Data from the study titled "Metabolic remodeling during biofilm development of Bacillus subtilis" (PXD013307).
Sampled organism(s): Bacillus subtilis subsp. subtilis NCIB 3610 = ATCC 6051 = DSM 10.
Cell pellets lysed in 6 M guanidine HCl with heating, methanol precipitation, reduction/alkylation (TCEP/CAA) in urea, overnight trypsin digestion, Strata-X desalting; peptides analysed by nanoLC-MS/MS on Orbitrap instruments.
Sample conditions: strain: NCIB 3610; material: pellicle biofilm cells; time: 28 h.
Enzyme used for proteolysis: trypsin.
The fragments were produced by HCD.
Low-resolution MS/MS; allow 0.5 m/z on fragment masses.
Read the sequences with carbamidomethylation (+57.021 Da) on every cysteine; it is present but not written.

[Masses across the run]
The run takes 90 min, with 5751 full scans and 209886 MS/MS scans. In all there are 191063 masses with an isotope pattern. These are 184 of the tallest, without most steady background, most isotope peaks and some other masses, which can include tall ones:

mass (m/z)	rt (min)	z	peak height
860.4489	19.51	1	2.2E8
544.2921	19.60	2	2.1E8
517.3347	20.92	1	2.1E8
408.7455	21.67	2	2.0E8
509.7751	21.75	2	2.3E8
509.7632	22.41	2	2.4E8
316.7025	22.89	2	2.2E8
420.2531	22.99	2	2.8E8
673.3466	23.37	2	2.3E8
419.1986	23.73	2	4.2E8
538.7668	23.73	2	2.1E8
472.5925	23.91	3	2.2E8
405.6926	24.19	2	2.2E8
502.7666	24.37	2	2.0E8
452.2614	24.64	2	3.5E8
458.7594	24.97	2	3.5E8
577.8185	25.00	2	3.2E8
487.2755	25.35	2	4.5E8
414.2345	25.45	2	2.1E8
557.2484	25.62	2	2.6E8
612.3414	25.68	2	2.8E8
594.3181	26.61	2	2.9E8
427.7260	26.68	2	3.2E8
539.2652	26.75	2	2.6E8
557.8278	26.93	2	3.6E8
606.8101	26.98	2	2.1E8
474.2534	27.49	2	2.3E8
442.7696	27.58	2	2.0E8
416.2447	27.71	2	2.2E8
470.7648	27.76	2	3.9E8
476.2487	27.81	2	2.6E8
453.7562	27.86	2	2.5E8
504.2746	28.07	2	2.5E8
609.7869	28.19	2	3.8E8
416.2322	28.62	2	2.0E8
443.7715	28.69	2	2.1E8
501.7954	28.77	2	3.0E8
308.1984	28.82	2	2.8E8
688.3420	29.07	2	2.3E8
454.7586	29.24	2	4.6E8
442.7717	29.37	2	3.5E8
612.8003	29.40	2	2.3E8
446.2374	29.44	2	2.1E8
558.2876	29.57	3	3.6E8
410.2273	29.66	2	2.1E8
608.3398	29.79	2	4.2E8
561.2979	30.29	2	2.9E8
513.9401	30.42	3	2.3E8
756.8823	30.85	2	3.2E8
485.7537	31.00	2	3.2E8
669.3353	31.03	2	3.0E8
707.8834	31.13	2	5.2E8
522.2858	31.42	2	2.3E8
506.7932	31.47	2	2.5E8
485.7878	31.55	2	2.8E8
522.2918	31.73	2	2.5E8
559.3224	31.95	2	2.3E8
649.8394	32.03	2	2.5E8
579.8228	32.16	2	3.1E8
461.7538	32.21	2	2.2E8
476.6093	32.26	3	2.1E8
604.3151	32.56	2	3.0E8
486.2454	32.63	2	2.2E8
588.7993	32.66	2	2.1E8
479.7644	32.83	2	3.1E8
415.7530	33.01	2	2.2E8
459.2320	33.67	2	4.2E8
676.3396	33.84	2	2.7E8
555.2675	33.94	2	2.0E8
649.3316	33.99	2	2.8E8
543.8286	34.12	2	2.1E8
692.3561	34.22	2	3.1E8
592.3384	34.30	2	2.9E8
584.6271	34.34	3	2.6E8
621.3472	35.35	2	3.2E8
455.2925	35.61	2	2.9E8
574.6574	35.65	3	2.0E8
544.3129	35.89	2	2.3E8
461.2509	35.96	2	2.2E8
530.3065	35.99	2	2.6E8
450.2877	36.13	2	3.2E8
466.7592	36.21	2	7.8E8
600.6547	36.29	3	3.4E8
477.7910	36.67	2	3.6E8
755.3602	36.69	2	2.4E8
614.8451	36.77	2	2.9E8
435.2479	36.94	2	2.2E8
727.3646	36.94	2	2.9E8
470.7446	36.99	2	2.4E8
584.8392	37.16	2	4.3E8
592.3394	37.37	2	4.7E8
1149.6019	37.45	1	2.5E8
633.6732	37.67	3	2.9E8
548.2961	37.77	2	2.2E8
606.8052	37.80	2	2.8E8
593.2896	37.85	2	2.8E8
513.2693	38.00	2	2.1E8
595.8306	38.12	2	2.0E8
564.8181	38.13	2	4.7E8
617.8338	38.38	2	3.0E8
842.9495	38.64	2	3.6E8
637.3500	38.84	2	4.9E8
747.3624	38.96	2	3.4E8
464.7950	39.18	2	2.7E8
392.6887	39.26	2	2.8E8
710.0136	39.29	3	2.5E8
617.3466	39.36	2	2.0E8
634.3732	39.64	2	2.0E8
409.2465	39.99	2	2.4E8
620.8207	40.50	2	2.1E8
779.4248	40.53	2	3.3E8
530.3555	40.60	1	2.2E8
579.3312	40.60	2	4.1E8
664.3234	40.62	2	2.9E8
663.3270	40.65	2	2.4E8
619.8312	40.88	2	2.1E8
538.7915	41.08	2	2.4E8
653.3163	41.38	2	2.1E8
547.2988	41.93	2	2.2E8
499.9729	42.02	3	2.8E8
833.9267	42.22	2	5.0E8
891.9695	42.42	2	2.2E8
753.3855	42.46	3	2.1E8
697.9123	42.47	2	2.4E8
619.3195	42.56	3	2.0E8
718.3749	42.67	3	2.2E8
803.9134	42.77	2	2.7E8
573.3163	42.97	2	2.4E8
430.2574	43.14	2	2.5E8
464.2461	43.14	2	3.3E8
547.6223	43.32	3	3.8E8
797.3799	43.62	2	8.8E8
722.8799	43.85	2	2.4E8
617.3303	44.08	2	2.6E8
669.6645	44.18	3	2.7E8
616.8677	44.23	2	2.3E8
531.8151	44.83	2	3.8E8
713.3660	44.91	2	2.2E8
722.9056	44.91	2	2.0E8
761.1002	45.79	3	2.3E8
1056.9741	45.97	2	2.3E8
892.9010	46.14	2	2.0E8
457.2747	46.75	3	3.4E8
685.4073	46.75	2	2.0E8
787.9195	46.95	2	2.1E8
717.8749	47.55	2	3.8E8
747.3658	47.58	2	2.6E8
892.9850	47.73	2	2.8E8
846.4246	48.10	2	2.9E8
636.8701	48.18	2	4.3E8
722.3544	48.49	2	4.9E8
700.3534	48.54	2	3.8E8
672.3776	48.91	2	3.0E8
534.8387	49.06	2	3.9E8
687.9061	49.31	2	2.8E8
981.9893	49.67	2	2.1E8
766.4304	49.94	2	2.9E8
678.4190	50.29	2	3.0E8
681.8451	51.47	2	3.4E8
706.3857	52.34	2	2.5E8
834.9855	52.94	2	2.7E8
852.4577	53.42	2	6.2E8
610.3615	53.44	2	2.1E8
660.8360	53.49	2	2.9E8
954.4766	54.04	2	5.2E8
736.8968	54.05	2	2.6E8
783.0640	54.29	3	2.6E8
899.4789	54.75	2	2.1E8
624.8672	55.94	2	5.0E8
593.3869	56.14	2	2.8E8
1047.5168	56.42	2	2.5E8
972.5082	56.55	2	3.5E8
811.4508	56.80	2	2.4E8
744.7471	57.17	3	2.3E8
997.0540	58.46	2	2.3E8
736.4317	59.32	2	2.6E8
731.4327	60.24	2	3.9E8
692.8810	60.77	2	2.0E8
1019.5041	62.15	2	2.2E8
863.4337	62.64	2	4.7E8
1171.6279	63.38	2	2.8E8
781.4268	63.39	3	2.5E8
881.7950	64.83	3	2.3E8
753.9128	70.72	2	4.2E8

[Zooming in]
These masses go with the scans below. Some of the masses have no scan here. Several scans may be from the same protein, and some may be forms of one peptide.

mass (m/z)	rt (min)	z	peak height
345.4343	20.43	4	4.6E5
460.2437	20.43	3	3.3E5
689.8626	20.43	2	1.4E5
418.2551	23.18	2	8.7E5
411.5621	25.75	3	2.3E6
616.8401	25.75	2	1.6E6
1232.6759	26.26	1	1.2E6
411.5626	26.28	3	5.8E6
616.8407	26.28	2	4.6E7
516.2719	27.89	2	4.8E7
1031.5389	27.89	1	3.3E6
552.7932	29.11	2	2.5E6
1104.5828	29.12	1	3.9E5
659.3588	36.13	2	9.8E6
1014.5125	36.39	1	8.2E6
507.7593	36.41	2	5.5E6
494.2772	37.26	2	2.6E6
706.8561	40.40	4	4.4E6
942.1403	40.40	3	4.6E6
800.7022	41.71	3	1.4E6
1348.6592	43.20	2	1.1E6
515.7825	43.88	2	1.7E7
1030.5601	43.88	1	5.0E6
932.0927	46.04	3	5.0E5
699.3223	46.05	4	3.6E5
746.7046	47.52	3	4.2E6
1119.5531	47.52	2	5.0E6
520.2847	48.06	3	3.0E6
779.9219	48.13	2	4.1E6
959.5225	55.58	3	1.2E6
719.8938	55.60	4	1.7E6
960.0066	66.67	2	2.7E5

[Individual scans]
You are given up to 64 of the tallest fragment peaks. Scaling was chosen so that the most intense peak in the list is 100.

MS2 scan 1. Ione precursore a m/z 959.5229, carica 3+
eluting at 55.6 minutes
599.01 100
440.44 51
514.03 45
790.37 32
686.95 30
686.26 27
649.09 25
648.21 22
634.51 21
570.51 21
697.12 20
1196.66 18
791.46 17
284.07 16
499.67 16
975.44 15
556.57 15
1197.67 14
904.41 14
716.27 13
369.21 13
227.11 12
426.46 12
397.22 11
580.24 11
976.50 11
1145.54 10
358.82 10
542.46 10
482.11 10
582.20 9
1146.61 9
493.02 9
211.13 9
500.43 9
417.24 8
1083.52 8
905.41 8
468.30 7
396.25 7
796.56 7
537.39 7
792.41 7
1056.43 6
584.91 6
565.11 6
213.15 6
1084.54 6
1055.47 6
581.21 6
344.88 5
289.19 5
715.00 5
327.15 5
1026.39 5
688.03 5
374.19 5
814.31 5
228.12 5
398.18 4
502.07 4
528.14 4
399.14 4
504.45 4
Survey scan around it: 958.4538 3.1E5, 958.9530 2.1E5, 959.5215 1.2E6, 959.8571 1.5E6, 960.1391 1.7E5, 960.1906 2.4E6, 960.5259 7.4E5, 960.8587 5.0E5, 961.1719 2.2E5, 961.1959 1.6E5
Sequences that fit:
#1 PDIRPHYFIGVPIPEGIANPIYQAAK | firm, 99%
Protein: RNA 2',3'-cyclic phosphodiesterase (ytlP, O34570)
Peaks accounted for: 289.19 -> y3+ | 417.24 -> y4+ | 580.24 -> y5+ | 790.37 -> y7+ | 904.41 -> y8+ | 975.44 -> y9+ | 1145.54 -> y11+ | 686.26 -> y13++ | 213.15 -> b2+ | 482.11 -> b4+ | 716.27 -> b6+ | 358.82 -> b6++ | 440.44 -> b7++ | 1026.39 -> b8+ | 514.03 -> b8++ | 570.51 -> b9++ | 1196.66 -> b10+ | 599.01 -> b10++ | 648.21 -> b11++ | 697.12 -> b12++ | 1083.52 -> b20-H2O++ | 905.41 -> y8+ 13C | 976.50 -> y9+ 13C | 1146.61 -> y11+ 13C | 1197.67 -> b10+ 13C

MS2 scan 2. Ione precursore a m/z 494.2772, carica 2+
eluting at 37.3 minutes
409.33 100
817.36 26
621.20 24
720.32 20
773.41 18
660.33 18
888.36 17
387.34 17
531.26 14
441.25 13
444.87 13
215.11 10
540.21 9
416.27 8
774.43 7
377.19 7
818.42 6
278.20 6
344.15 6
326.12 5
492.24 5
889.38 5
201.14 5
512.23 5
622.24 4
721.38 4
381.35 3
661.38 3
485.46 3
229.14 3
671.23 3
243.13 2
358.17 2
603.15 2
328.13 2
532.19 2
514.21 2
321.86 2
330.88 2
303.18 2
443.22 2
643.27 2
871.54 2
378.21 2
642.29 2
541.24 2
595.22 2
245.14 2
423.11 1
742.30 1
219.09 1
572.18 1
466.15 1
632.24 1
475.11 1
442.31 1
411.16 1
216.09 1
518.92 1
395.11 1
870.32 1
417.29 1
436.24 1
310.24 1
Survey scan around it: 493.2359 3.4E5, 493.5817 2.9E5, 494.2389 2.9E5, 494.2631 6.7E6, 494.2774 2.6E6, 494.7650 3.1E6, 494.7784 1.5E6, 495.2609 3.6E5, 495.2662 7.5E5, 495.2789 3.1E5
Sequences that fit:
#1 DVLEDLKR | fair, 80%
#2 other | speculative, 20%
Protein: Uncharacterized protein YqbA (yqbA, P45917), if the peptide is right
Peaks accounted for: 303.18 -> y2+ | 416.27 -> y3+ | 531.26 -> y4+ | 660.33 -> y5+ | 773.41 -> y6+ | 387.34 -> y6++ | 215.11 -> b2+ | 328.13 -> b3+ | 514.21 -> y4-NH3+ | 643.27 -> y5-NH3+ | 417.29 -> y3+ 13C | 532.19 -> y4+ 13C | 661.38 -> y5+ 13C | 774.43 -> y6+ 13C

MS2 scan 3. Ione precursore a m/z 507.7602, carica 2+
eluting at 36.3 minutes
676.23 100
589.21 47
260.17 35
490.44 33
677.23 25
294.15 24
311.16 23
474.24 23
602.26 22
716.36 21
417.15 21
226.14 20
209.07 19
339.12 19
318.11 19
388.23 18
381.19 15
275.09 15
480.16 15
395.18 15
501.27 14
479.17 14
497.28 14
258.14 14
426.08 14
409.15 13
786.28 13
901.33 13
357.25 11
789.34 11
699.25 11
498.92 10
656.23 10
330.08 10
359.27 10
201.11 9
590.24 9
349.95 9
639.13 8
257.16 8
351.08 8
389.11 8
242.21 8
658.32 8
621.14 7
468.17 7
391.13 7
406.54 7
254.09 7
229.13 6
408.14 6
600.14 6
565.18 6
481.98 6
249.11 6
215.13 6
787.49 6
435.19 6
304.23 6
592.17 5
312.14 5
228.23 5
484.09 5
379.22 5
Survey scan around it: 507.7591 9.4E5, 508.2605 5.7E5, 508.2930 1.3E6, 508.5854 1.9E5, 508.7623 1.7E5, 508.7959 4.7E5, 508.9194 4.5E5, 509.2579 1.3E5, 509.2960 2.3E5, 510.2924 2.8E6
Sequences that fit:
#1 [-17.0265]-QNLSDDVIK | firm, 99%
Protein: ABC transporter guanosine-binding protein NupN (nupN, O05252)
Peaks accounted for: 260.17 -> y2+ | 359.27 -> y3+ | 474.24 -> y4+ | 589.21 -> y5+ | 676.23 -> y6+ | 789.34 -> y7+ | 395.18 -> y7++ | 226.14 -> b2+ | 339.12 -> b3+ | 426.08 -> b4+ | 656.23 -> b6+ | 242.21 -> y2-H2O+ | 658.32 -> y6-H2O+ | 209.07 -> b2-NH3+ | 408.14 -> b4-H2O+ | 409.15 -> b4-NH3+ | 639.13 -> b6-NH3+ | 311.16 -> a3+ | 498.92 -> precursor-H2O++ | 590.24 -> y5+ 13C | 677.23 -> y6+ 13C

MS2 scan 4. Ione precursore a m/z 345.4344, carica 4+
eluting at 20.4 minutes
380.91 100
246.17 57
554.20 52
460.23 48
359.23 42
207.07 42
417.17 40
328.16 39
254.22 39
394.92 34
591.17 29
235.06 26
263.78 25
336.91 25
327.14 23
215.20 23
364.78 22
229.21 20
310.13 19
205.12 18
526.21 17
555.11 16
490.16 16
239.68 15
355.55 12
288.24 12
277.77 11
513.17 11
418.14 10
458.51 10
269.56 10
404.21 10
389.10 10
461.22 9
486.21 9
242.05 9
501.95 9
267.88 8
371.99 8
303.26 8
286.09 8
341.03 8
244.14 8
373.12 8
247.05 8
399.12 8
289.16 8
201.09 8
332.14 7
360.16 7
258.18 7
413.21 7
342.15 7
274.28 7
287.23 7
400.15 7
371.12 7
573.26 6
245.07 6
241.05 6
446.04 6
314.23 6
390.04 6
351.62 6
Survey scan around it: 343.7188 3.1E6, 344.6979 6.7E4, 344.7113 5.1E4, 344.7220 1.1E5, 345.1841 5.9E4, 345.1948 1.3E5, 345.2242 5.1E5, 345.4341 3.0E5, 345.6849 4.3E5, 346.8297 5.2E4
Sequences that fit:
#1 RPYHPHMTLAR | firm, 99%
Protein: RNA 2',3'-cyclic phosphodiesterase (ytlP, O34570)
Peaks accounted for: 246.17 -> y2+ | 359.23 -> y3+ | 460.23 -> y4+ | 364.78 -> y6++ | 413.21 -> y7++ | 254.22 -> b2+ | 417.17 -> b3+ | 554.20 -> b4+ | 277.77 -> b4++ | 394.92 -> b6++ | 573.26 -> y5-H2O+ | 399.12 -> b3-H2O+ | 360.16 -> y3+ 13C | 418.14 -> b3+ 13C | 461.22 -> y4+ 13C | 555.11 -> b4+ 13C

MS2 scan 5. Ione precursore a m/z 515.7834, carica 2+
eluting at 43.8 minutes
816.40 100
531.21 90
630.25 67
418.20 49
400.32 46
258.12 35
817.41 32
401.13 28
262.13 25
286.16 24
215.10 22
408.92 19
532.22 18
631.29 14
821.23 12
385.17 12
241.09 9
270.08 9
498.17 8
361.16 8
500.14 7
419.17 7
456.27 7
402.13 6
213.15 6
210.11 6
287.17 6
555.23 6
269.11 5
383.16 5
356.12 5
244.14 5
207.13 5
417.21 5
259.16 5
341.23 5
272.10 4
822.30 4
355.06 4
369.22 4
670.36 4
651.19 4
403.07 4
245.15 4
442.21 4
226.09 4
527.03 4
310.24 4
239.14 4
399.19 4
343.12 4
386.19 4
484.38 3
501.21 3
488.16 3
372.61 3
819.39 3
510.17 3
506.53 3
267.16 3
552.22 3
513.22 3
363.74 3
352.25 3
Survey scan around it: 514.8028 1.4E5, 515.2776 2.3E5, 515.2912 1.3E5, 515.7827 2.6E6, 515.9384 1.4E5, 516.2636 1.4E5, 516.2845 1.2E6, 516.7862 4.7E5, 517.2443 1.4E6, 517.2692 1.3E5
Sequences that fit:
#1 DVWVIGVDK | firm, 99%
Protein: ABC transporter guanosine-binding protein NupN (nupN, O05252)
Peaks accounted for: 262.13 -> y2+ | 361.16 -> y3+ | 418.20 -> y4+ | 531.21 -> y5+ | 630.25 -> y6+ | 816.40 -> y7+ | 408.92 -> y7++ | 215.10 -> b2+ | 500.14 -> b4+ | 670.36 -> b6+ | 244.14 -> y2-H2O+ | 343.12 -> y3-H2O+ | 513.22 -> y5-H2O+ | 383.16 -> b3-H2O+ | 419.17 -> y4+ 13C | 532.22 -> y5+ 13C | 631.29 -> y6+ 13C | 817.41 -> y7+ 13C

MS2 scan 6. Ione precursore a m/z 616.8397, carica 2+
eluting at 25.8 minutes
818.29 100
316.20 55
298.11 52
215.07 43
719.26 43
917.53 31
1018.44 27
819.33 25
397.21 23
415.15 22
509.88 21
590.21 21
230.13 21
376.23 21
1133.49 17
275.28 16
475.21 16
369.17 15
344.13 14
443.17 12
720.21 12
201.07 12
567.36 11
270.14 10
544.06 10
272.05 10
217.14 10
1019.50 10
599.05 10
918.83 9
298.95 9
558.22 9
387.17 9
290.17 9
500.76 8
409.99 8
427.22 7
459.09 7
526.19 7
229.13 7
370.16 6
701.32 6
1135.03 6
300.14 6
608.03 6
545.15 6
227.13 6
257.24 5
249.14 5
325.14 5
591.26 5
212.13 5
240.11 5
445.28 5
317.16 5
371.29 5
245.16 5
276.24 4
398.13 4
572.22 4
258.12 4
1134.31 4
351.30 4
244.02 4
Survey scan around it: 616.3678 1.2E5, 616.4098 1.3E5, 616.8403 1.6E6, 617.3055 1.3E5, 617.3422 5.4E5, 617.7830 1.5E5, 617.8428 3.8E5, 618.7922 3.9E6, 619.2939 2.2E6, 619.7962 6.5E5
Sequences that fit:
#1 VDTVVEDVTKK | firm, 99%
Protein: ABC transporter guanosine-binding protein NupN (nupN, O05252)
Peaks accounted for: 275.28 -> y2+ | 376.23 -> y3+ | 475.21 -> y4+ | 590.21 -> y5+ | 719.26 -> y6+ | 818.29 -> y7+ | 917.53 -> y8+ | 459.09 -> y8++ | 1018.44 -> y9+ | 509.88 -> y9++ | 1133.49 -> y10+ | 567.36 -> y10++ | 215.07 -> b2+ | 316.20 -> b3+ | 415.15 -> b4+ | 257.24 -> y2-H2O+ | 572.22 -> y5-H2O+ | 701.32 -> y6-H2O+ | 298.11 -> b3-H2O+ | 397.21 -> b4-H2O+ | 387.17 -> a4+ | 398.13 -> b4-H2O+ 13C | 591.26 -> y5+ 13C | 720.21 -> y6+ 13C | 819.33 -> y7+ 13C | 1019.50 -> y9+ 13C | 1134.31 -> y10+ 13C

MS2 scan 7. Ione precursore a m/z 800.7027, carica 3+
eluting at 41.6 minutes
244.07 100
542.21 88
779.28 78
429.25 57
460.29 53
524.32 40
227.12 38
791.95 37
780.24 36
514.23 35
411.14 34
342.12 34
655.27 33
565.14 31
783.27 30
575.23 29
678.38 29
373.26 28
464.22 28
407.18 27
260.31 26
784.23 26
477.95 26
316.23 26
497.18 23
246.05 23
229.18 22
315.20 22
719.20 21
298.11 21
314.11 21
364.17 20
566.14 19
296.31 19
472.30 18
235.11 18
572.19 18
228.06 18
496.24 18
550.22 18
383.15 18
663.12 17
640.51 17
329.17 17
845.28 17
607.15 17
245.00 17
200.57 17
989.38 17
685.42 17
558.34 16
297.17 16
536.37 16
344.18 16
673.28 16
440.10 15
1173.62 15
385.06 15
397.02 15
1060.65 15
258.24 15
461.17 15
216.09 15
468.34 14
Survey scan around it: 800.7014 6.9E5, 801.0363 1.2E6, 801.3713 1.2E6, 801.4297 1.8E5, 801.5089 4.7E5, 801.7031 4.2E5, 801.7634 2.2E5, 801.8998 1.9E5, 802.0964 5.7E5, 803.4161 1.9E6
Sequences that fit:
#1 DQYAEGQVEGTDDNVTLTSMVK | firm, 99%
Protein: ABC transporter guanosine-binding protein NupN (nupN, O05252)
Peaks accounted for: 246.05 -> y2+ | 464.22 -> y4+ | 565.14 -> y5+ | 678.38 -> y6+ | 779.28 -> y7+ | 244.07 -> b2+ | 407.18 -> b3+ | 477.95 -> b4+ | 607.15 -> b5+ | 216.09 -> a2+ | 780.24 -> y7+ 13C

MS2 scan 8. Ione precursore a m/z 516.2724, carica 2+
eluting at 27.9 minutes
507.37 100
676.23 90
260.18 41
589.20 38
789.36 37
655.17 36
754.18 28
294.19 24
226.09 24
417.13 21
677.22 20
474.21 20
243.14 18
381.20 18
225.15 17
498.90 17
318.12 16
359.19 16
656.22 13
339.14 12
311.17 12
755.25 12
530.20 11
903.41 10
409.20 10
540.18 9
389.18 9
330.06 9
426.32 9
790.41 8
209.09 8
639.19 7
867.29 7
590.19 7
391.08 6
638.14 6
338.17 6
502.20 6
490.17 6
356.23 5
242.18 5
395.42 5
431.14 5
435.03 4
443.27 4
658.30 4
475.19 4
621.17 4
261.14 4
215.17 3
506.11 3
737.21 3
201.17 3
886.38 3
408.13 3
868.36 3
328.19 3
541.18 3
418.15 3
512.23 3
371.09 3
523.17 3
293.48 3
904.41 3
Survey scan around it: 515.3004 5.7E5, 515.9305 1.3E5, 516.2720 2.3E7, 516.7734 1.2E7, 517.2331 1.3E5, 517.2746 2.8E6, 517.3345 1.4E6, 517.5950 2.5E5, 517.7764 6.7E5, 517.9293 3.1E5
Compared with scan 3, the neutral mass is about 17.02 Da heavier. Shared peaks include scan 3's y2+, y3+, y4+, y5+, y6+ and y7+. Shifted by that mass: that scan's b3+ to 356.23.
Sequences that fit:
#1 QNLSDDVIK | firm, 99%
Protein: ABC transporter guanosine-binding protein NupN (nupN, O05252)
Peaks accounted for: 260.18 -> y2+ | 359.19 -> y3+ | 474.21 -> y4+ | 589.20 -> y5+ | 676.23 -> y6+ | 789.36 -> y7+ | 903.41 -> y8+ | 356.23 -> b3+ | 242.18 -> y2-H2O+ | 658.30 -> y6-H2O+ | 886.38 -> y8-NH3+ | 225.15 -> b2-H2O+ | 226.09 -> b2-NH3+ | 338.17 -> b3-H2O+ | 339.14 -> b3-NH3+ | 540.18 -> b5-H2O+ | 655.17 -> b6-H2O+ | 754.18 -> b7-H2O+ | 867.29 -> b8-H2O+ | 215.17 -> a2+ | 328.19 -> a3+ | 530.20 -> a5+ | 243.14 -> b2+ or y2-NH3+ | 507.37 -> precursor-H2O++ | 475.19 -> y4+ 13C | 590.19 -> y5+ 13C | 677.22 -> y6+ 13C | 790.41 -> y7+ 13C | 904.41 -> y8+ 13C

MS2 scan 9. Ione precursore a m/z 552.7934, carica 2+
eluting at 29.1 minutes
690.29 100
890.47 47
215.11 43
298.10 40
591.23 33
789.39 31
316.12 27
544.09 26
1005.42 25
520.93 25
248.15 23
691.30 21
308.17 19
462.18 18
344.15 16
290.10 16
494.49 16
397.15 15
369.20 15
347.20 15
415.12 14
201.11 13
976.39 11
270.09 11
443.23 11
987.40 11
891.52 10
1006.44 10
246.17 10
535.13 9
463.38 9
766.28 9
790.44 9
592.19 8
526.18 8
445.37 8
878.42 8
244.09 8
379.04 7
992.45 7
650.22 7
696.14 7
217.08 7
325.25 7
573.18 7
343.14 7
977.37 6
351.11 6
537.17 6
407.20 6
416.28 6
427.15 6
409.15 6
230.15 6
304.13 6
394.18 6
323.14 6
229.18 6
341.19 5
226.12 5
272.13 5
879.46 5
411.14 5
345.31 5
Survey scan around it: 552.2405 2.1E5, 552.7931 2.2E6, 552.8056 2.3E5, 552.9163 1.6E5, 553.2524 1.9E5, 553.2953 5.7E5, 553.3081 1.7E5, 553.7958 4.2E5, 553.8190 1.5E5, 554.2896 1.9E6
Against scan 6, the neutral mass is about 128.09 Da lighter. Recurring here: that scan's b2+, b3+ and b4+. Moved by the same mass: that scan's y3+ to 248.15 (y2+ here), y4+ to 347.20 (y3+ here), y5+ to 462.18 (y4+ here), y6+ to 591.23 (y5+ here), y7+ to 690.29 (y6+ here).
Sequences that fit:
#1 VDTVVEDVTK | firm, 99%
Protein: ABC transporter guanosine-binding protein NupN (nupN, O05252)
Peaks accounted for: 248.15 -> y2+ | 347.20 -> y3+ | 462.18 -> y4+ | 591.23 -> y5+ | 690.29 -> y6+ | 789.39 -> y7+ | 890.47 -> y8+ | 1005.42 -> y9+ | 215.11 -> b2+ | 316.12 -> b3+ | 415.12 -> b4+ | 230.15 -> y2-H2O+ | 573.18 -> y5-H2O+ | 298.10 -> b3-H2O+ | 397.15 -> b4-H2O+ | 592.19 -> y5+ 13C | 691.30 -> y6+ 13C | 790.44 -> y7+ 13C | 891.52 -> y8+ 13C | 1006.44 -> y9+ 13C

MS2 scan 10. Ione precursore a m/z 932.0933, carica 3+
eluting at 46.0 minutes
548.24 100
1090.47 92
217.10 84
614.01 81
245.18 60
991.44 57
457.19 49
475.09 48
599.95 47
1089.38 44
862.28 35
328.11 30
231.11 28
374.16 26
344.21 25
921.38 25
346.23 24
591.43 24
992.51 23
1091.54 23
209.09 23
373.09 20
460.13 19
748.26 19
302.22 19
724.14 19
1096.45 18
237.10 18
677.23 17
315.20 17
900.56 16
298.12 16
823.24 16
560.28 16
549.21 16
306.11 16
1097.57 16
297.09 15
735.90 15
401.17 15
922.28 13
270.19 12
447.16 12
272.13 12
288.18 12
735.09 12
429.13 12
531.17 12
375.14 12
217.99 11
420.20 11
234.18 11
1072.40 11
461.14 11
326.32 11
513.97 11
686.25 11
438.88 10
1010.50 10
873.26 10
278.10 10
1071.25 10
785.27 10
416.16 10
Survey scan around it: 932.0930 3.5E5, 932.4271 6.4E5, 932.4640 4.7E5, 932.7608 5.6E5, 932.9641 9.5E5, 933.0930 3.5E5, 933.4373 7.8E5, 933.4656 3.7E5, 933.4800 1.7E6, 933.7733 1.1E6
Sequences that fit:
#1 KWTGEDGFPAHVPFESGEVSMMAER | firm, 99%
Protein: RNA 2',3'-cyclic phosphodiesterase (ytlP, O34570)
Peaks accounted for: 724.14 -> y6+ | 823.24 -> y7+ | 1096.45 -> y10+ | 315.20 -> b2+ | 416.16 -> b3+ | 237.10 -> b4++ | 921.38 -> b8+ | 1089.38 -> b10+ | 614.01 -> b11++ | 475.09 -> b13+++ | 297.09 -> b2-H2O+ | 298.12 -> b2-NH3+ | 1072.40 -> b10-NH3+ | 785.27 -> b14++ or y14++ | 922.28 -> b8+ 13C | 1097.57 -> y10+ 13C

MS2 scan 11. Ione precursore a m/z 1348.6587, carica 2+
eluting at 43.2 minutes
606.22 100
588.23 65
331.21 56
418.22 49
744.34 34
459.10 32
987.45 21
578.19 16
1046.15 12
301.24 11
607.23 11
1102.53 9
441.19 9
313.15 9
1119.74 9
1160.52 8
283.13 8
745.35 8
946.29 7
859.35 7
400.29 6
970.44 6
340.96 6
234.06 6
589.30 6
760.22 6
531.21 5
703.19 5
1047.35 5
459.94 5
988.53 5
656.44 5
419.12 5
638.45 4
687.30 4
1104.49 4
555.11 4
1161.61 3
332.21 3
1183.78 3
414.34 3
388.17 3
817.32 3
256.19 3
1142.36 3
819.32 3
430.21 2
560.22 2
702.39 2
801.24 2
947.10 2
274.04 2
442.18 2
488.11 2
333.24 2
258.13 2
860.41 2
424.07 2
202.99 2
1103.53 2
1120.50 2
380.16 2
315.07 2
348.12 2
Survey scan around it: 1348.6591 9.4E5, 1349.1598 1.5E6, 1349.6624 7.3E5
Sequences that fit:
#1 ASDGKFPGGETLTYGLDQDGVGISPSK | firm, 99%
Protein: ABC transporter guanosine-binding protein NupN (nupN, O05252)
Peaks accounted for: 234.06 -> y2+ | 331.21 -> y3+ | 418.22 -> y4+ | 531.21 -> y5+ | 588.23 -> y6+ | 687.30 -> y7+ | 744.34 -> y8+ | 859.35 -> y9+ | 987.45 -> y10+ | 1102.53 -> y11+ | 1046.15 -> y21++ | 1119.74 -> y22++ | 274.04 -> b3+ | 459.10 -> b5+ | 606.22 -> b6+ | 703.19 -> b7+ | 760.22 -> b8+ | 817.32 -> b9+ | 946.29 -> b10+ | 1160.52 -> b12+ | 970.44 -> y10-NH3+ | 441.19 -> b5-H2O+ | 578.19 -> a6+ | 313.15 -> y3-H2O+ or b4-H2O+ | 419.12 -> y4+ 13C | 459.94 -> b5+ 13C | 607.23 -> b6+ 13C | 745.35 -> y8+ 13C | 860.41 -> y9+ 13C | 947.10 -> b10+ 13C | 988.53 -> y10+ 13C | 1103.53 -> y11+ 13C | 1161.61 -> b12+ 13C

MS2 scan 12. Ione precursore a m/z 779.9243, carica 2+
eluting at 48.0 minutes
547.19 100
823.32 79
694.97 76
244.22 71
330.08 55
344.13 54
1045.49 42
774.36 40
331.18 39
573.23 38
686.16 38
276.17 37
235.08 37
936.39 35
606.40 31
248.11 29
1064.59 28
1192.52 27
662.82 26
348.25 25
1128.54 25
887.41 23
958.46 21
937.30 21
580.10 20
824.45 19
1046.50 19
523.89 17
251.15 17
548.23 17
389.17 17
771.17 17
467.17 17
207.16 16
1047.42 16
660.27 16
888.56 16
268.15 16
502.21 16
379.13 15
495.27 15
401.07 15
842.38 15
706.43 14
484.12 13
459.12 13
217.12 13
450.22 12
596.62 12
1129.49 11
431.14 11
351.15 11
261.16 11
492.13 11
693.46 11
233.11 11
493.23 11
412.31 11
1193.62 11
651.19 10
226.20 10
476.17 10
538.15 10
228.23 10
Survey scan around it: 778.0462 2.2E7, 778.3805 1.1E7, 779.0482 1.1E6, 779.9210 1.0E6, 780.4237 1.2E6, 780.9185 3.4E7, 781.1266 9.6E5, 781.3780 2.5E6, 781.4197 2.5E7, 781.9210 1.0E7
Sequences that fit:
#1 FSLFQIHLNQSPK | firm, 99%
Protein: RNA 2',3'-cyclic phosphodiesterase (ytlP, O34570)
Peaks accounted for: 244.22 -> y2+ | 459.12 -> y4+ | 573.23 -> y5+ | 686.16 -> y6+ | 344.13 -> y6++ | 823.32 -> y7+ | 412.31 -> y7++ | 936.39 -> y8+ | 1064.59 -> y9+ | 662.82 -> y11++ | 706.43 -> y12++ | 235.08 -> b2+ | 348.25 -> b3+ | 495.27 -> b4+ | 226.20 -> y2-H2O+ | 217.12 -> b2-H2O+ | 330.08 -> b3-H2O+ | 207.16 -> a2+ | 467.17 -> a4+ | 606.40 -> y10++ or b5-NH3+ | 771.17 -> precursor-H2O++ | 824.45 -> y7+ 13C | 937.30 -> y8+ 13C

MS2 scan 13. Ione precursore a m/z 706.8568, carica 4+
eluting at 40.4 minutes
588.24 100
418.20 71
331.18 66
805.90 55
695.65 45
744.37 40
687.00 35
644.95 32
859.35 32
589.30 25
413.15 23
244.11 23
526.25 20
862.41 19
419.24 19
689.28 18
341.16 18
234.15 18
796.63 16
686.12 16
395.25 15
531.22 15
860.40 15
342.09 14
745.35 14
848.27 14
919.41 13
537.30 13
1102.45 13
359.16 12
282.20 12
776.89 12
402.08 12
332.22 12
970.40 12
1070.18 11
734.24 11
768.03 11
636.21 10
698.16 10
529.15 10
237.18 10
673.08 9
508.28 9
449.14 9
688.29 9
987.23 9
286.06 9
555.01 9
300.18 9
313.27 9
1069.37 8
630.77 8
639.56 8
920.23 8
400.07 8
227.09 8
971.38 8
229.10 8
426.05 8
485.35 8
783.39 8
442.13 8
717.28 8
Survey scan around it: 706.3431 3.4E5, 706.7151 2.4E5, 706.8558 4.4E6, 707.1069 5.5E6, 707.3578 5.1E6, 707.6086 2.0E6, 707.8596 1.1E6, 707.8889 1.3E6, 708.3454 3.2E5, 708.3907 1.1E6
Against scan 11, this peptide measures about 128.10 Da heavier. Recurring here: that scan's y2+, y3+, y4+, y5+, y6+, y8+, y9+ and y11+. Moved by the same mass: that scan's b3+ to 402.08 (b4+ here), b6+ to 734.24 (b7+ here).
Sequences that fit:
#1 KASDGKFPGGETLTYGLDQDGVGISPSK | firm, 99%
Protein: ABC transporter guanosine-binding protein NupN (nupN, O05252)
Peaks accounted for: 234.15 -> y2+ | 331.18 -> y3+ | 418.20 -> y4+ | 531.22 -> y5+ | 588.24 -> y6+ | 744.37 -> y8+ | 859.35 -> y9+ | 1102.45 -> y11+ | 402.08 -> b4+ | 734.24 -> b7+ | 644.95 -> b13++ | 695.65 -> b14++ | 776.89 -> b15++ | 862.41 -> b17++ | 919.41 -> b18++ | 1069.37 -> b21++ | 970.40 -> y10-NH3+ | 485.35 -> y10-H2O++ | 442.13 -> b5-NH3+ | 717.28 -> b7-NH3+ | 419.24 -> y4+ 13C | 589.30 -> y6+ 13C | 745.35 -> y8+ 13C | 860.40 -> y9+ 13C | 971.38 -> y10-NH3+ 13C

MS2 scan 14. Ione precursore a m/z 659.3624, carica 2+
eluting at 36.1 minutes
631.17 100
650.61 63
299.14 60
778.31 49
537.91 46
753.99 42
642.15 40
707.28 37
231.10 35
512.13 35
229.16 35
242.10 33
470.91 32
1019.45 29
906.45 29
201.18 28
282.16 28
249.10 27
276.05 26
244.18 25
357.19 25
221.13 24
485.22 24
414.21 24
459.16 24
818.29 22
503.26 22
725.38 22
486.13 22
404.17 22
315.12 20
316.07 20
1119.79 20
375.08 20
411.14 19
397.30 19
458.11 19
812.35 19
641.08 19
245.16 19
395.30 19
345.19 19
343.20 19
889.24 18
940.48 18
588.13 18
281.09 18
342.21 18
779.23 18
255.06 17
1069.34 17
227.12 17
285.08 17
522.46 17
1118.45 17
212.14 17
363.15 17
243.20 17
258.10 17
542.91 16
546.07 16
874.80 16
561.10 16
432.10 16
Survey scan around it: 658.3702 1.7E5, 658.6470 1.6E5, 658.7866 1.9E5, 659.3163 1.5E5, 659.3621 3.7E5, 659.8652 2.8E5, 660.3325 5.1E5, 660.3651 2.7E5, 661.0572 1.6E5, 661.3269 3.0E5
Sequences that fit:
#1 QAVLQAGFQVEK | firm, 99%
Protein: RNA 2',3'-cyclic phosphodiesterase (ytlP, O34570)
Peaks accounted for: 276.05 -> y2+ | 375.08 -> y3+ | 503.26 -> y4+ | 707.28 -> y6+ | 778.31 -> y7+ | 906.45 -> y8+ | 1019.45 -> y9+ | 1118.45 -> y10+ | 299.14 -> b3+ | 258.10 -> y2-H2O+ | 485.22 -> y4-H2O+ | 281.09 -> b3-H2O+ | 282.16 -> b3-NH3+ | 650.61 -> precursor-H2O++ | 779.23 -> y7+ 13C

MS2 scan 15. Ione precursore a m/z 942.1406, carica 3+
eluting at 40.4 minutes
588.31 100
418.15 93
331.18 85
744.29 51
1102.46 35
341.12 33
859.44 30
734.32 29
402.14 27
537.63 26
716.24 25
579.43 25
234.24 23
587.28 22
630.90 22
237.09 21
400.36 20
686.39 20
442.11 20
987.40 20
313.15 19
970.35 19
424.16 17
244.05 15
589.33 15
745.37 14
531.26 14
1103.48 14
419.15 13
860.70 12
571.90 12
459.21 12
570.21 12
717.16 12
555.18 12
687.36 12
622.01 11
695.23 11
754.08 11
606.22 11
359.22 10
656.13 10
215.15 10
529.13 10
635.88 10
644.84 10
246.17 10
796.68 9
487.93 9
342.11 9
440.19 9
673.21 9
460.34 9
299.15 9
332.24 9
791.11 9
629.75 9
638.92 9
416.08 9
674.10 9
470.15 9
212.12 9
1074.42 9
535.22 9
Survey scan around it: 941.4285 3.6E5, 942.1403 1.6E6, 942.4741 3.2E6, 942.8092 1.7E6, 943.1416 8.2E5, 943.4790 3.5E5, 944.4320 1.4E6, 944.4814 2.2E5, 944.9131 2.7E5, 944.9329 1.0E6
Same neutral mass as scan 13, at another charge and at about the same time. Shared peaks include that scan's y2+, y3+, y4+, y5+, y6+, y8+, y9+ and y11+.
Sequences that fit:
#1 KASDGKFPGGETLTYGLDQDGVGISPSK | firm, 99%
Protein: ABC transporter guanosine-binding protein NupN (nupN, O05252)
Peaks accounted for: 234.24 -> y2+ | 331.18 -> y3+ | 418.15 -> y4+ | 531.26 -> y5+ | 588.31 -> y6+ | 687.36 -> y7+ | 744.29 -> y8+ | 859.44 -> y9+ | 987.40 -> y10+ | 1102.46 -> y11+ | 402.14 -> b4+ | 459.21 -> b5+ | 587.28 -> b6+ | 734.32 -> b7+ | 1074.42 -> b11+ | 644.84 -> b13++ | 695.23 -> b14++ | 313.15 -> y3-H2O+ | 442.11 -> b5-NH3+ | 570.21 -> b6-NH3+ or y6-H2O+ | 419.15 -> y4+ 13C | 589.33 -> y6+ 13C | 745.37 -> y8+ 13C | 1103.48 -> y11+ 13C

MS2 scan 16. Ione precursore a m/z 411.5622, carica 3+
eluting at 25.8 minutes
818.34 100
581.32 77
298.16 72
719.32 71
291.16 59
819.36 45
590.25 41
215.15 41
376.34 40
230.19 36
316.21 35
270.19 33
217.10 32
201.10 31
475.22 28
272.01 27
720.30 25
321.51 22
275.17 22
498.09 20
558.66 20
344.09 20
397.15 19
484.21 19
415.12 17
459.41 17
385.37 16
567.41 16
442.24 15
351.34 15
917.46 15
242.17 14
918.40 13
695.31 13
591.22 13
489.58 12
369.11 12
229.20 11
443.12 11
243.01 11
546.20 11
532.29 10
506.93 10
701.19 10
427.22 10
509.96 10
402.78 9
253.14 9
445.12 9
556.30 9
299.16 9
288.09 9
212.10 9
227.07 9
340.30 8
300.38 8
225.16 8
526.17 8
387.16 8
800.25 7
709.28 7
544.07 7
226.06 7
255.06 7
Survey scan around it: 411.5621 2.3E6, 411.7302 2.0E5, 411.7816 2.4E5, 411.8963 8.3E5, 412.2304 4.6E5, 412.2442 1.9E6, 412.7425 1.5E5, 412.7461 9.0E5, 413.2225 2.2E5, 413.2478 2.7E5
The same neutral mass as scan 6, in a different charge state and at about the same time. Recurring here: that scan's y4+, y5+, y6+, y7+, y8+, y8++, y9++ and y10++.
Sequences that fit:
#1 VDTVVEDVTKK | firm, 99%
Protein: ABC transporter guanosine-binding protein NupN (nupN, O05252)
Peaks accounted for: 275.17 -> y2+ | 376.34 -> y3+ | 475.22 -> y4+ | 590.25 -> y5+ | 719.32 -> y6+ | 818.34 -> y7+ | 917.46 -> y8+ | 459.41 -> y8++ | 509.96 -> y9++ | 567.41 -> y10++ | 215.15 -> b2+ | 316.21 -> b3+ | 415.12 -> b4+ | 544.07 -> b10++ | 397.15 -> b4-H2O+ | 288.09 -> a3+ | 387.16 -> a4+ | 591.22 -> y5+ 13C | 720.30 -> y6+ 13C | 819.36 -> y7+ 13C

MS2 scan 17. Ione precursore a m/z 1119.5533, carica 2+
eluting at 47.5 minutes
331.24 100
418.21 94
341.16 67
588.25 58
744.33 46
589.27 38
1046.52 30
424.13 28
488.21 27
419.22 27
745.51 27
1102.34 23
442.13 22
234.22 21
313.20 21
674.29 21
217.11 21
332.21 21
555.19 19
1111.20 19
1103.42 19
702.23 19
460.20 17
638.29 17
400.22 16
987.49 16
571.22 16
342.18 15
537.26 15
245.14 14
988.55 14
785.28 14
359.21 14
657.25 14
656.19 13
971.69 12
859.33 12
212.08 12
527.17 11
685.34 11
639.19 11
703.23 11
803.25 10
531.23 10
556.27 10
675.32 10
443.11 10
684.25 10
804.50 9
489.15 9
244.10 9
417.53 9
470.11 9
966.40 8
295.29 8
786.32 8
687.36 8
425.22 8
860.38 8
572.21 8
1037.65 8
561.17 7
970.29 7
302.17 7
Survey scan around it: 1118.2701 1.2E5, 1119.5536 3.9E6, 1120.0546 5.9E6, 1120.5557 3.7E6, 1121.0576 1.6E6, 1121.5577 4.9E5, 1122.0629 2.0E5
Relative to scan 11, the neutral mass is about 458.21 Da lighter. The peaks in common include that scan's y4+, y5+, y6+, y7+, y8+, y9+, y10+ and y11+. Shifted by that mass: that scan's b7+ to 245.14 (b2+ here), b8+ to 302.17 (b3+ here), b9+ to 359.21 (b4+ here), b10+ to 488.21 (b5+ here), b12+ to 702.23 (b7+ here).
Sequences that fit:
#1 FPGGETLTYGLDQDGVGISPSK | firm, 99%
Protein: ABC transporter guanosine-binding protein NupN (nupN, O05252)
Peaks accounted for: 234.22 -> y2+ | 331.24 -> y3+ | 418.21 -> y4+ | 531.23 -> y5+ | 588.25 -> y6+ | 687.36 -> y7+ | 744.33 -> y8+ | 859.33 -> y9+ | 987.49 -> y10+ | 1102.34 -> y11+ | 245.14 -> b2+ | 302.17 -> b3+ | 359.21 -> b4+ | 488.21 -> b5+ | 702.23 -> b7+ | 803.25 -> b8+ | 966.40 -> b9+ | 313.20 -> y3-H2O+ | 400.22 -> y4-H2O+ | 970.29 -> y10-NH3+ | 341.16 -> b4-H2O+ | 470.11 -> b5-H2O+ | 684.25 -> b7-H2O+ | 785.28 -> b8-H2O+ | 460.20 -> a5+ | 561.17 -> a6+ | 674.29 -> a7+ | 217.11 -> a2+ or y2-NH3+ | 571.22 -> b6-H2O+ or y6-NH3+ | 419.22 -> y4+ 13C | 489.15 -> b5+ 13C | 703.23 -> b7+ 13C | 745.51 -> y8+ 13C | 786.32 -> b8-H2O+ 13C | 860.38 -> y9+ 13C | 1103.42 -> y11+ 13C

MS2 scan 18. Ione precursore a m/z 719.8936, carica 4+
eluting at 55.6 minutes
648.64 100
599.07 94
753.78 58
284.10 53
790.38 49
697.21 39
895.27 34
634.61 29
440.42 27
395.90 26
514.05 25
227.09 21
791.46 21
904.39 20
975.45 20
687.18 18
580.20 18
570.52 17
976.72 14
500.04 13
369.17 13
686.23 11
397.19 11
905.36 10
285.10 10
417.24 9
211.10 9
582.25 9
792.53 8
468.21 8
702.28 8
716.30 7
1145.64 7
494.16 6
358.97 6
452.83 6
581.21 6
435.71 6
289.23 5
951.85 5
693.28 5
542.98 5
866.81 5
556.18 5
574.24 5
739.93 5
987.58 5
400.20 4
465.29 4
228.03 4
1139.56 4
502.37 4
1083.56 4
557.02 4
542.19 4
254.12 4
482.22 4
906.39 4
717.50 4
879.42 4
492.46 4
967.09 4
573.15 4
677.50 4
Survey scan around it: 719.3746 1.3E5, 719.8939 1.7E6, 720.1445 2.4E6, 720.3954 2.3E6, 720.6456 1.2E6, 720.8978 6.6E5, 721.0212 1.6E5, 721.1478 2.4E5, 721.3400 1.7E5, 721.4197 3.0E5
The same neutral mass as scan 1, in a different charge state and at about the same time. The peaks in common include scan 1's y3+, y4+, y5+, y7+, y8+, y9+, y11+ and y13++.
Sequences that fit:
#1 PDIRPHYFIGVPIPEGIANPIYQAAK | firm, 99%
Protein: RNA 2',3'-cyclic phosphodiesterase (ytlP, O34570)
Peaks accounted for: 289.23 -> y3+ | 417.24 -> y4+ | 580.20 -> y5+ | 693.28 -> y6+ | 790.38 -> y7+ | 395.90 -> y7++ | 904.39 -> y8+ | 452.83 -> y8++ | 975.45 -> y9+ | 1145.64 -> y11+ | 686.23 -> y13++ | 482.22 -> b4+ | 716.30 -> b6+ | 879.42 -> b7+ | 440.42 -> b7++ | 514.05 -> b8++ | 1139.56 -> b9+ | 570.52 -> b9++ | 599.07 -> b10++ | 648.64 -> b11++ | 697.21 -> b12++ | 753.78 -> b13++ | 895.27 -> b16++ | 400.20 -> y4-NH3+ | 581.21 -> y5+ 13C | 905.36 -> y8+ 13C

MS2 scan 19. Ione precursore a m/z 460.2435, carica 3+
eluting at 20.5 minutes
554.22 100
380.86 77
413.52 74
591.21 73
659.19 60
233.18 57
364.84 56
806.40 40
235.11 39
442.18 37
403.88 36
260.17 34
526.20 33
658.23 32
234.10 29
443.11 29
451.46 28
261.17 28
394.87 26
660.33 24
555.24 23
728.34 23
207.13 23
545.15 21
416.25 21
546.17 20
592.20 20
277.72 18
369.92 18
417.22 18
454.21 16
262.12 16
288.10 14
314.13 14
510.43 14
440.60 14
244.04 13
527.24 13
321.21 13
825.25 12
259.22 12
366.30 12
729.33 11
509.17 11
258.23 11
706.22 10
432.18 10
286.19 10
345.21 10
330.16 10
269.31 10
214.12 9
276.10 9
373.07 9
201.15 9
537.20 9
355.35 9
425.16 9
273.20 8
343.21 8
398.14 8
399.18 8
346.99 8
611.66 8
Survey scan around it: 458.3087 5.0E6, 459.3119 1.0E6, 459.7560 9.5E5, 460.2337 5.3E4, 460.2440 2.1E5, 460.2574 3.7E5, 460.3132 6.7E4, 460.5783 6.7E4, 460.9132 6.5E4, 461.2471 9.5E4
Same neutral mass as scan 4, at another charge and at about the same time. Shared peaks include scan 4's b4+, b4++, b6++, y6++ and y7++.
Sequences that fit:
#1 RPYHPHMTLAR | good, 95%
Protein: RNA 2',3'-cyclic phosphodiesterase (ytlP, O34570)
Peaks accounted for: 591.21 -> y5+ | 728.34 -> y6+ | 364.84 -> y6++ | 825.25 -> y7+ | 413.52 -> y7++ | 611.66 -> y10++ | 554.22 -> b4+ | 277.72 -> b4++ | 394.87 -> b6++ | 399.18 -> b3-H2O+ | 537.20 -> b4-NH3+ | 555.24 -> b4+ 13C | 592.20 -> y5+ 13C | 729.33 -> y6+ 13C

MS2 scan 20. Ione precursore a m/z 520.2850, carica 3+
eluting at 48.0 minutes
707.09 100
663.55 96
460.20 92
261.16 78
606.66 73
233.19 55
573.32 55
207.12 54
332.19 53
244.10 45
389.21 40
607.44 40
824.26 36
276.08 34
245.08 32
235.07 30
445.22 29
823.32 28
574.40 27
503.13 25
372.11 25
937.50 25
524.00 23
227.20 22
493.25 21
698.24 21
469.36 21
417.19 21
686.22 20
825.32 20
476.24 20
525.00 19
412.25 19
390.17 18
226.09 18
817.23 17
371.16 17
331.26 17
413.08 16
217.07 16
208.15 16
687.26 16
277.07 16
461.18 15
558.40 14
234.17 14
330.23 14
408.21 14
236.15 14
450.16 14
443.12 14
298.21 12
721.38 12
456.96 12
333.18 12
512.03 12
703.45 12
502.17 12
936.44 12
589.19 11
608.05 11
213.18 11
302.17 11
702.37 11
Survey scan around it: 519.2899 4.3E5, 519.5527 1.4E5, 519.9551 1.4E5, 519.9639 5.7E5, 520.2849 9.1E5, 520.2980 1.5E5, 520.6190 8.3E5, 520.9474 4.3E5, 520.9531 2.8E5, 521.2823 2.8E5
Same neutral mass as scan 12, in a different charge state and at about the same time. Shared peaks include that scan's b2+, y2+, y5+, y6+, y7+, y7++ and y8+.
Sequences that fit:
#1 FSLFQIHLNQSPK | firm, 99%
Protein: RNA 2',3'-cyclic phosphodiesterase (ytlP, O34570)
Peaks accounted for: 244.10 -> y2+ | 331.26 -> y3+ | 573.32 -> y5+ | 686.22 -> y6+ | 823.32 -> y7+ | 412.25 -> y7++ | 936.44 -> y8+ | 606.66 -> y10++ | 235.07 -> b2+ | 707.09 -> b12++ | 226.09 -> y2-H2O+ | 217.07 -> b2-H2O+ | 330.23 -> b3-H2O+ | 207.12 -> a2+ | 574.40 -> y5+ 13C

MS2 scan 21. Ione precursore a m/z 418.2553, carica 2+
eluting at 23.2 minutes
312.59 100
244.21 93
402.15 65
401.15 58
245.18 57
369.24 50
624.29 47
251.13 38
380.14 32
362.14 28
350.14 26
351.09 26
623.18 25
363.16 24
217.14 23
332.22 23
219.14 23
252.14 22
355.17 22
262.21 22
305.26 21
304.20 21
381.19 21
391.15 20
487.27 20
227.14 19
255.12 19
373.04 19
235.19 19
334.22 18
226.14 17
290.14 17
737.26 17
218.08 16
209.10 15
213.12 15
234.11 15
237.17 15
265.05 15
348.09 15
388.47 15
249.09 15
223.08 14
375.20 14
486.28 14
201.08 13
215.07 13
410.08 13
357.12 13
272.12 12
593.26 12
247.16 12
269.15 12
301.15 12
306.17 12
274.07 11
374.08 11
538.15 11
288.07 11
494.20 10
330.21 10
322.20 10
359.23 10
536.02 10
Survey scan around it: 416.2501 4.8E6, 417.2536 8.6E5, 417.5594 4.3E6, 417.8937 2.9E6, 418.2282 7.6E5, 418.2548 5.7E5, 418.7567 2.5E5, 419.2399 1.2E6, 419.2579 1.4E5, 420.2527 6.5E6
Sequences that fit:
#1 VLHLEPK | good, 90%
Protein: RNA 2',3'-cyclic phosphodiesterase (ytlP, O34570)
Peaks accounted for: 244.21 -> y2+ | 373.04 -> y3+ | 486.28 -> y4+ | 623.18 -> y5+ | 312.59 -> y5++ | 213.12 -> b2+ | 350.14 -> b3+ | 226.14 -> y2-H2O+ | 332.22 -> b3-H2O+ | 322.20 -> a3+

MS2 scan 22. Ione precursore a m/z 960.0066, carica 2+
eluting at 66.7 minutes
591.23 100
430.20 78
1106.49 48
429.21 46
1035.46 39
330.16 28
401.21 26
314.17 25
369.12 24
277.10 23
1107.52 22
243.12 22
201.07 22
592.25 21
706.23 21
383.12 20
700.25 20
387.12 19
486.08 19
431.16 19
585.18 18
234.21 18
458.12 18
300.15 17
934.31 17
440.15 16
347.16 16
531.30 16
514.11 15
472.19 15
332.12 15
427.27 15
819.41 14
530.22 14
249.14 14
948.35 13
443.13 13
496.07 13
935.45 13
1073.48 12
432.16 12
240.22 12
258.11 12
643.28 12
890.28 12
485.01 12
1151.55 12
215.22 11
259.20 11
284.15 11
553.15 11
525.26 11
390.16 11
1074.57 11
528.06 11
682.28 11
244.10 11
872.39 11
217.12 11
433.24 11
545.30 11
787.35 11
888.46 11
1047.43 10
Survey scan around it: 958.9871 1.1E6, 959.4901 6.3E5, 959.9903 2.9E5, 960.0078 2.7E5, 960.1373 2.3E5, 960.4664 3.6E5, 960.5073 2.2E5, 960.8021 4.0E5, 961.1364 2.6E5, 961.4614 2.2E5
Sequences that fit:
#1 LEGSLAEIASEIDPFSIK | firm, 98%
Protein: RNA 2',3'-cyclic phosphodiesterase (ytlP, O34570)
Peaks accounted for: 347.16 -> y3+ | 591.23 -> y5+ | 706.23 -> y6+ | 819.41 -> y7+ | 948.35 -> y8+ | 1035.46 -> y9+ | 1106.49 -> y10+ | 300.15 -> b3+ | 387.12 -> b4+ | 700.25 -> b7+ | 330.16 -> y3-NH3+ | 369.12 -> b4-H2O+ | 553.15 -> b6-H2O+ | 682.28 -> b7-H2O+ | 472.19 -> a5+ | 243.12 -> b2+ or y2-NH3+ | 592.25 -> y5+ 13C | 1107.52 -> y10+ 13C

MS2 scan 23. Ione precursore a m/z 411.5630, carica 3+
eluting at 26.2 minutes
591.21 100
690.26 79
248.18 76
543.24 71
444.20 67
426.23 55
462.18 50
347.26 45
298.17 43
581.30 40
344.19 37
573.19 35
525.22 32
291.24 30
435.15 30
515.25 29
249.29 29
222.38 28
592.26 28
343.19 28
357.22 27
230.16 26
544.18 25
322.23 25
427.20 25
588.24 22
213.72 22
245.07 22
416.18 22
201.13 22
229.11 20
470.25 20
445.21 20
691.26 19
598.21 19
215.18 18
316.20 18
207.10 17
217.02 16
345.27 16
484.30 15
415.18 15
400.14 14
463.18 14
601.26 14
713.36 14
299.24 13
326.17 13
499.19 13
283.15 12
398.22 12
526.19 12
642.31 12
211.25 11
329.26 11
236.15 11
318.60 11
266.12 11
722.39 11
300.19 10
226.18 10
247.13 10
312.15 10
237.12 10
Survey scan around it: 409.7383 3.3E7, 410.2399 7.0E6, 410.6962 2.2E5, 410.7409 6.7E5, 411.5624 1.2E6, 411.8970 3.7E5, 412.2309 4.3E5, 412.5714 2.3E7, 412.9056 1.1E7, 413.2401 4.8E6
Against scan 9, this peptide measures about 128.09 Da heavier. Shared peaks include scan 9's y2+, y3+, y4+, y5+ and y6+. Moved by the same mass: scan 9's b2+ to 343.19 (b3+ here), b3+ to 444.20 (b4+ here), b4+ to 543.24 (b5+ here).
Sequences that fit:
#1 KVDTVVEDVTK | firm, 99%
Protein: ABC transporter guanosine-binding protein NupN (nupN, O05252)
Peaks accounted for: 248.18 -> y2+ | 347.26 -> y3+ | 462.18 -> y4+ | 591.21 -> y5+ | 690.26 -> y6+ | 343.19 -> b3+ | 444.20 -> b4+ | 543.24 -> b5+ | 642.31 -> b6+ | 426.23 -> b4-H2O+ | 463.18 -> y4+ 13C | 544.18 -> b5+ 13C | 592.26 -> y5+ 13C | 691.26 -> y6+ 13C

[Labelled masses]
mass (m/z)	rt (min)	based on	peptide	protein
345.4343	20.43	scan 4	RPYHPHMTLAR	ytlP
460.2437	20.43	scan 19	RPYHPHMTLAR	ytlP
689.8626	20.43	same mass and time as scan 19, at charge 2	RPYHPHMTLAR	ytlP
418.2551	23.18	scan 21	VLHLEPK	ytlP
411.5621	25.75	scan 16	VDTVVEDVTKK	nupN
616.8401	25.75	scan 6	VDTVVEDVTKK	nupN
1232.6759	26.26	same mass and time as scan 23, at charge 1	KVDTVVEDVTK	nupN
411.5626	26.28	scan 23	KVDTVVEDVTK	nupN
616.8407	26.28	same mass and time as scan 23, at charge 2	KVDTVVEDVTK	nupN
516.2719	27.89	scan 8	QNLSDDVIK	nupN
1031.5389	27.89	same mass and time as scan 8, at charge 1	QNLSDDVIK	nupN
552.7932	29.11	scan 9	VDTVVEDVTK	nupN
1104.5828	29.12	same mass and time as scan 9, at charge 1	VDTVVEDVTK	nupN
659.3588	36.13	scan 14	QAVLQAGFQVEK	ytlP
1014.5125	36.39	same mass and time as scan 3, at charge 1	[-17.0265]-QNLSDDVIK	nupN
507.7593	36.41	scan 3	[-17.0265]-QNLSDDVIK	nupN
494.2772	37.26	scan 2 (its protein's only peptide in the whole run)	DVLEDLKR (uncertain)	yqbA, if the peptide is right (rests on one peptide)
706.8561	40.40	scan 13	KASDGKFPGGETLTYGLDQDGVGISPSK	nupN
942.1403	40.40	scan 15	KASDGKFPGGETLTYGLDQDGVGISPSK	nupN
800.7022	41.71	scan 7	DQYAEGQVEGTDDNVTLTSMVK	nupN
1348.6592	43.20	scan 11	ASDGKFPGGETLTYGLDQDGVGISPSK	nupN
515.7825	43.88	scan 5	DVWVIGVDK	nupN
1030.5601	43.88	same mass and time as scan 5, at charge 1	DVWVIGVDK	nupN
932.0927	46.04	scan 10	KWTGEDGFPAHVPFESGEVSMMAER	ytlP
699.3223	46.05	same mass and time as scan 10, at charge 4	KWTGEDGFPAHVPFESGEVSMMAER	ytlP
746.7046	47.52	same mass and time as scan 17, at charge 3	FPGGETLTYGLDQDGVGISPSK	nupN
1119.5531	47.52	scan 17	FPGGETLTYGLDQDGVGISPSK	nupN
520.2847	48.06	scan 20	FSLFQIHLNQSPK	ytlP
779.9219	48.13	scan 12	FSLFQIHLNQSPK	ytlP
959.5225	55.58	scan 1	PDIRPHYFIGVPIPEGIANPIYQAAK	ytlP
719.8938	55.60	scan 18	PDIRPHYFIGVPIPEGIANPIYQAAK	ytlP
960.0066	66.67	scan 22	LEGSLAEIASEIDPFSIK	ytlP

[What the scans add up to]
- Scans 1, 4, 10, 12, 14, 18, 19, 20, 21 and 22: 7 peptides of RNA 2',3'-cyclic phosphodiesterase (ytlP, O34570). These scans cover residues 2-27, 61-78, 93-99 and 113-173 of its 183 residues.
- Scans 3, 5, 6, 7, 8, 9, 11, 13, 15, 16, 17 and 23: 9 peptides of ABC transporter guanosine-binding protein NupN (nupN, O05252). These scans cover residues 253-331 of its 359 residues.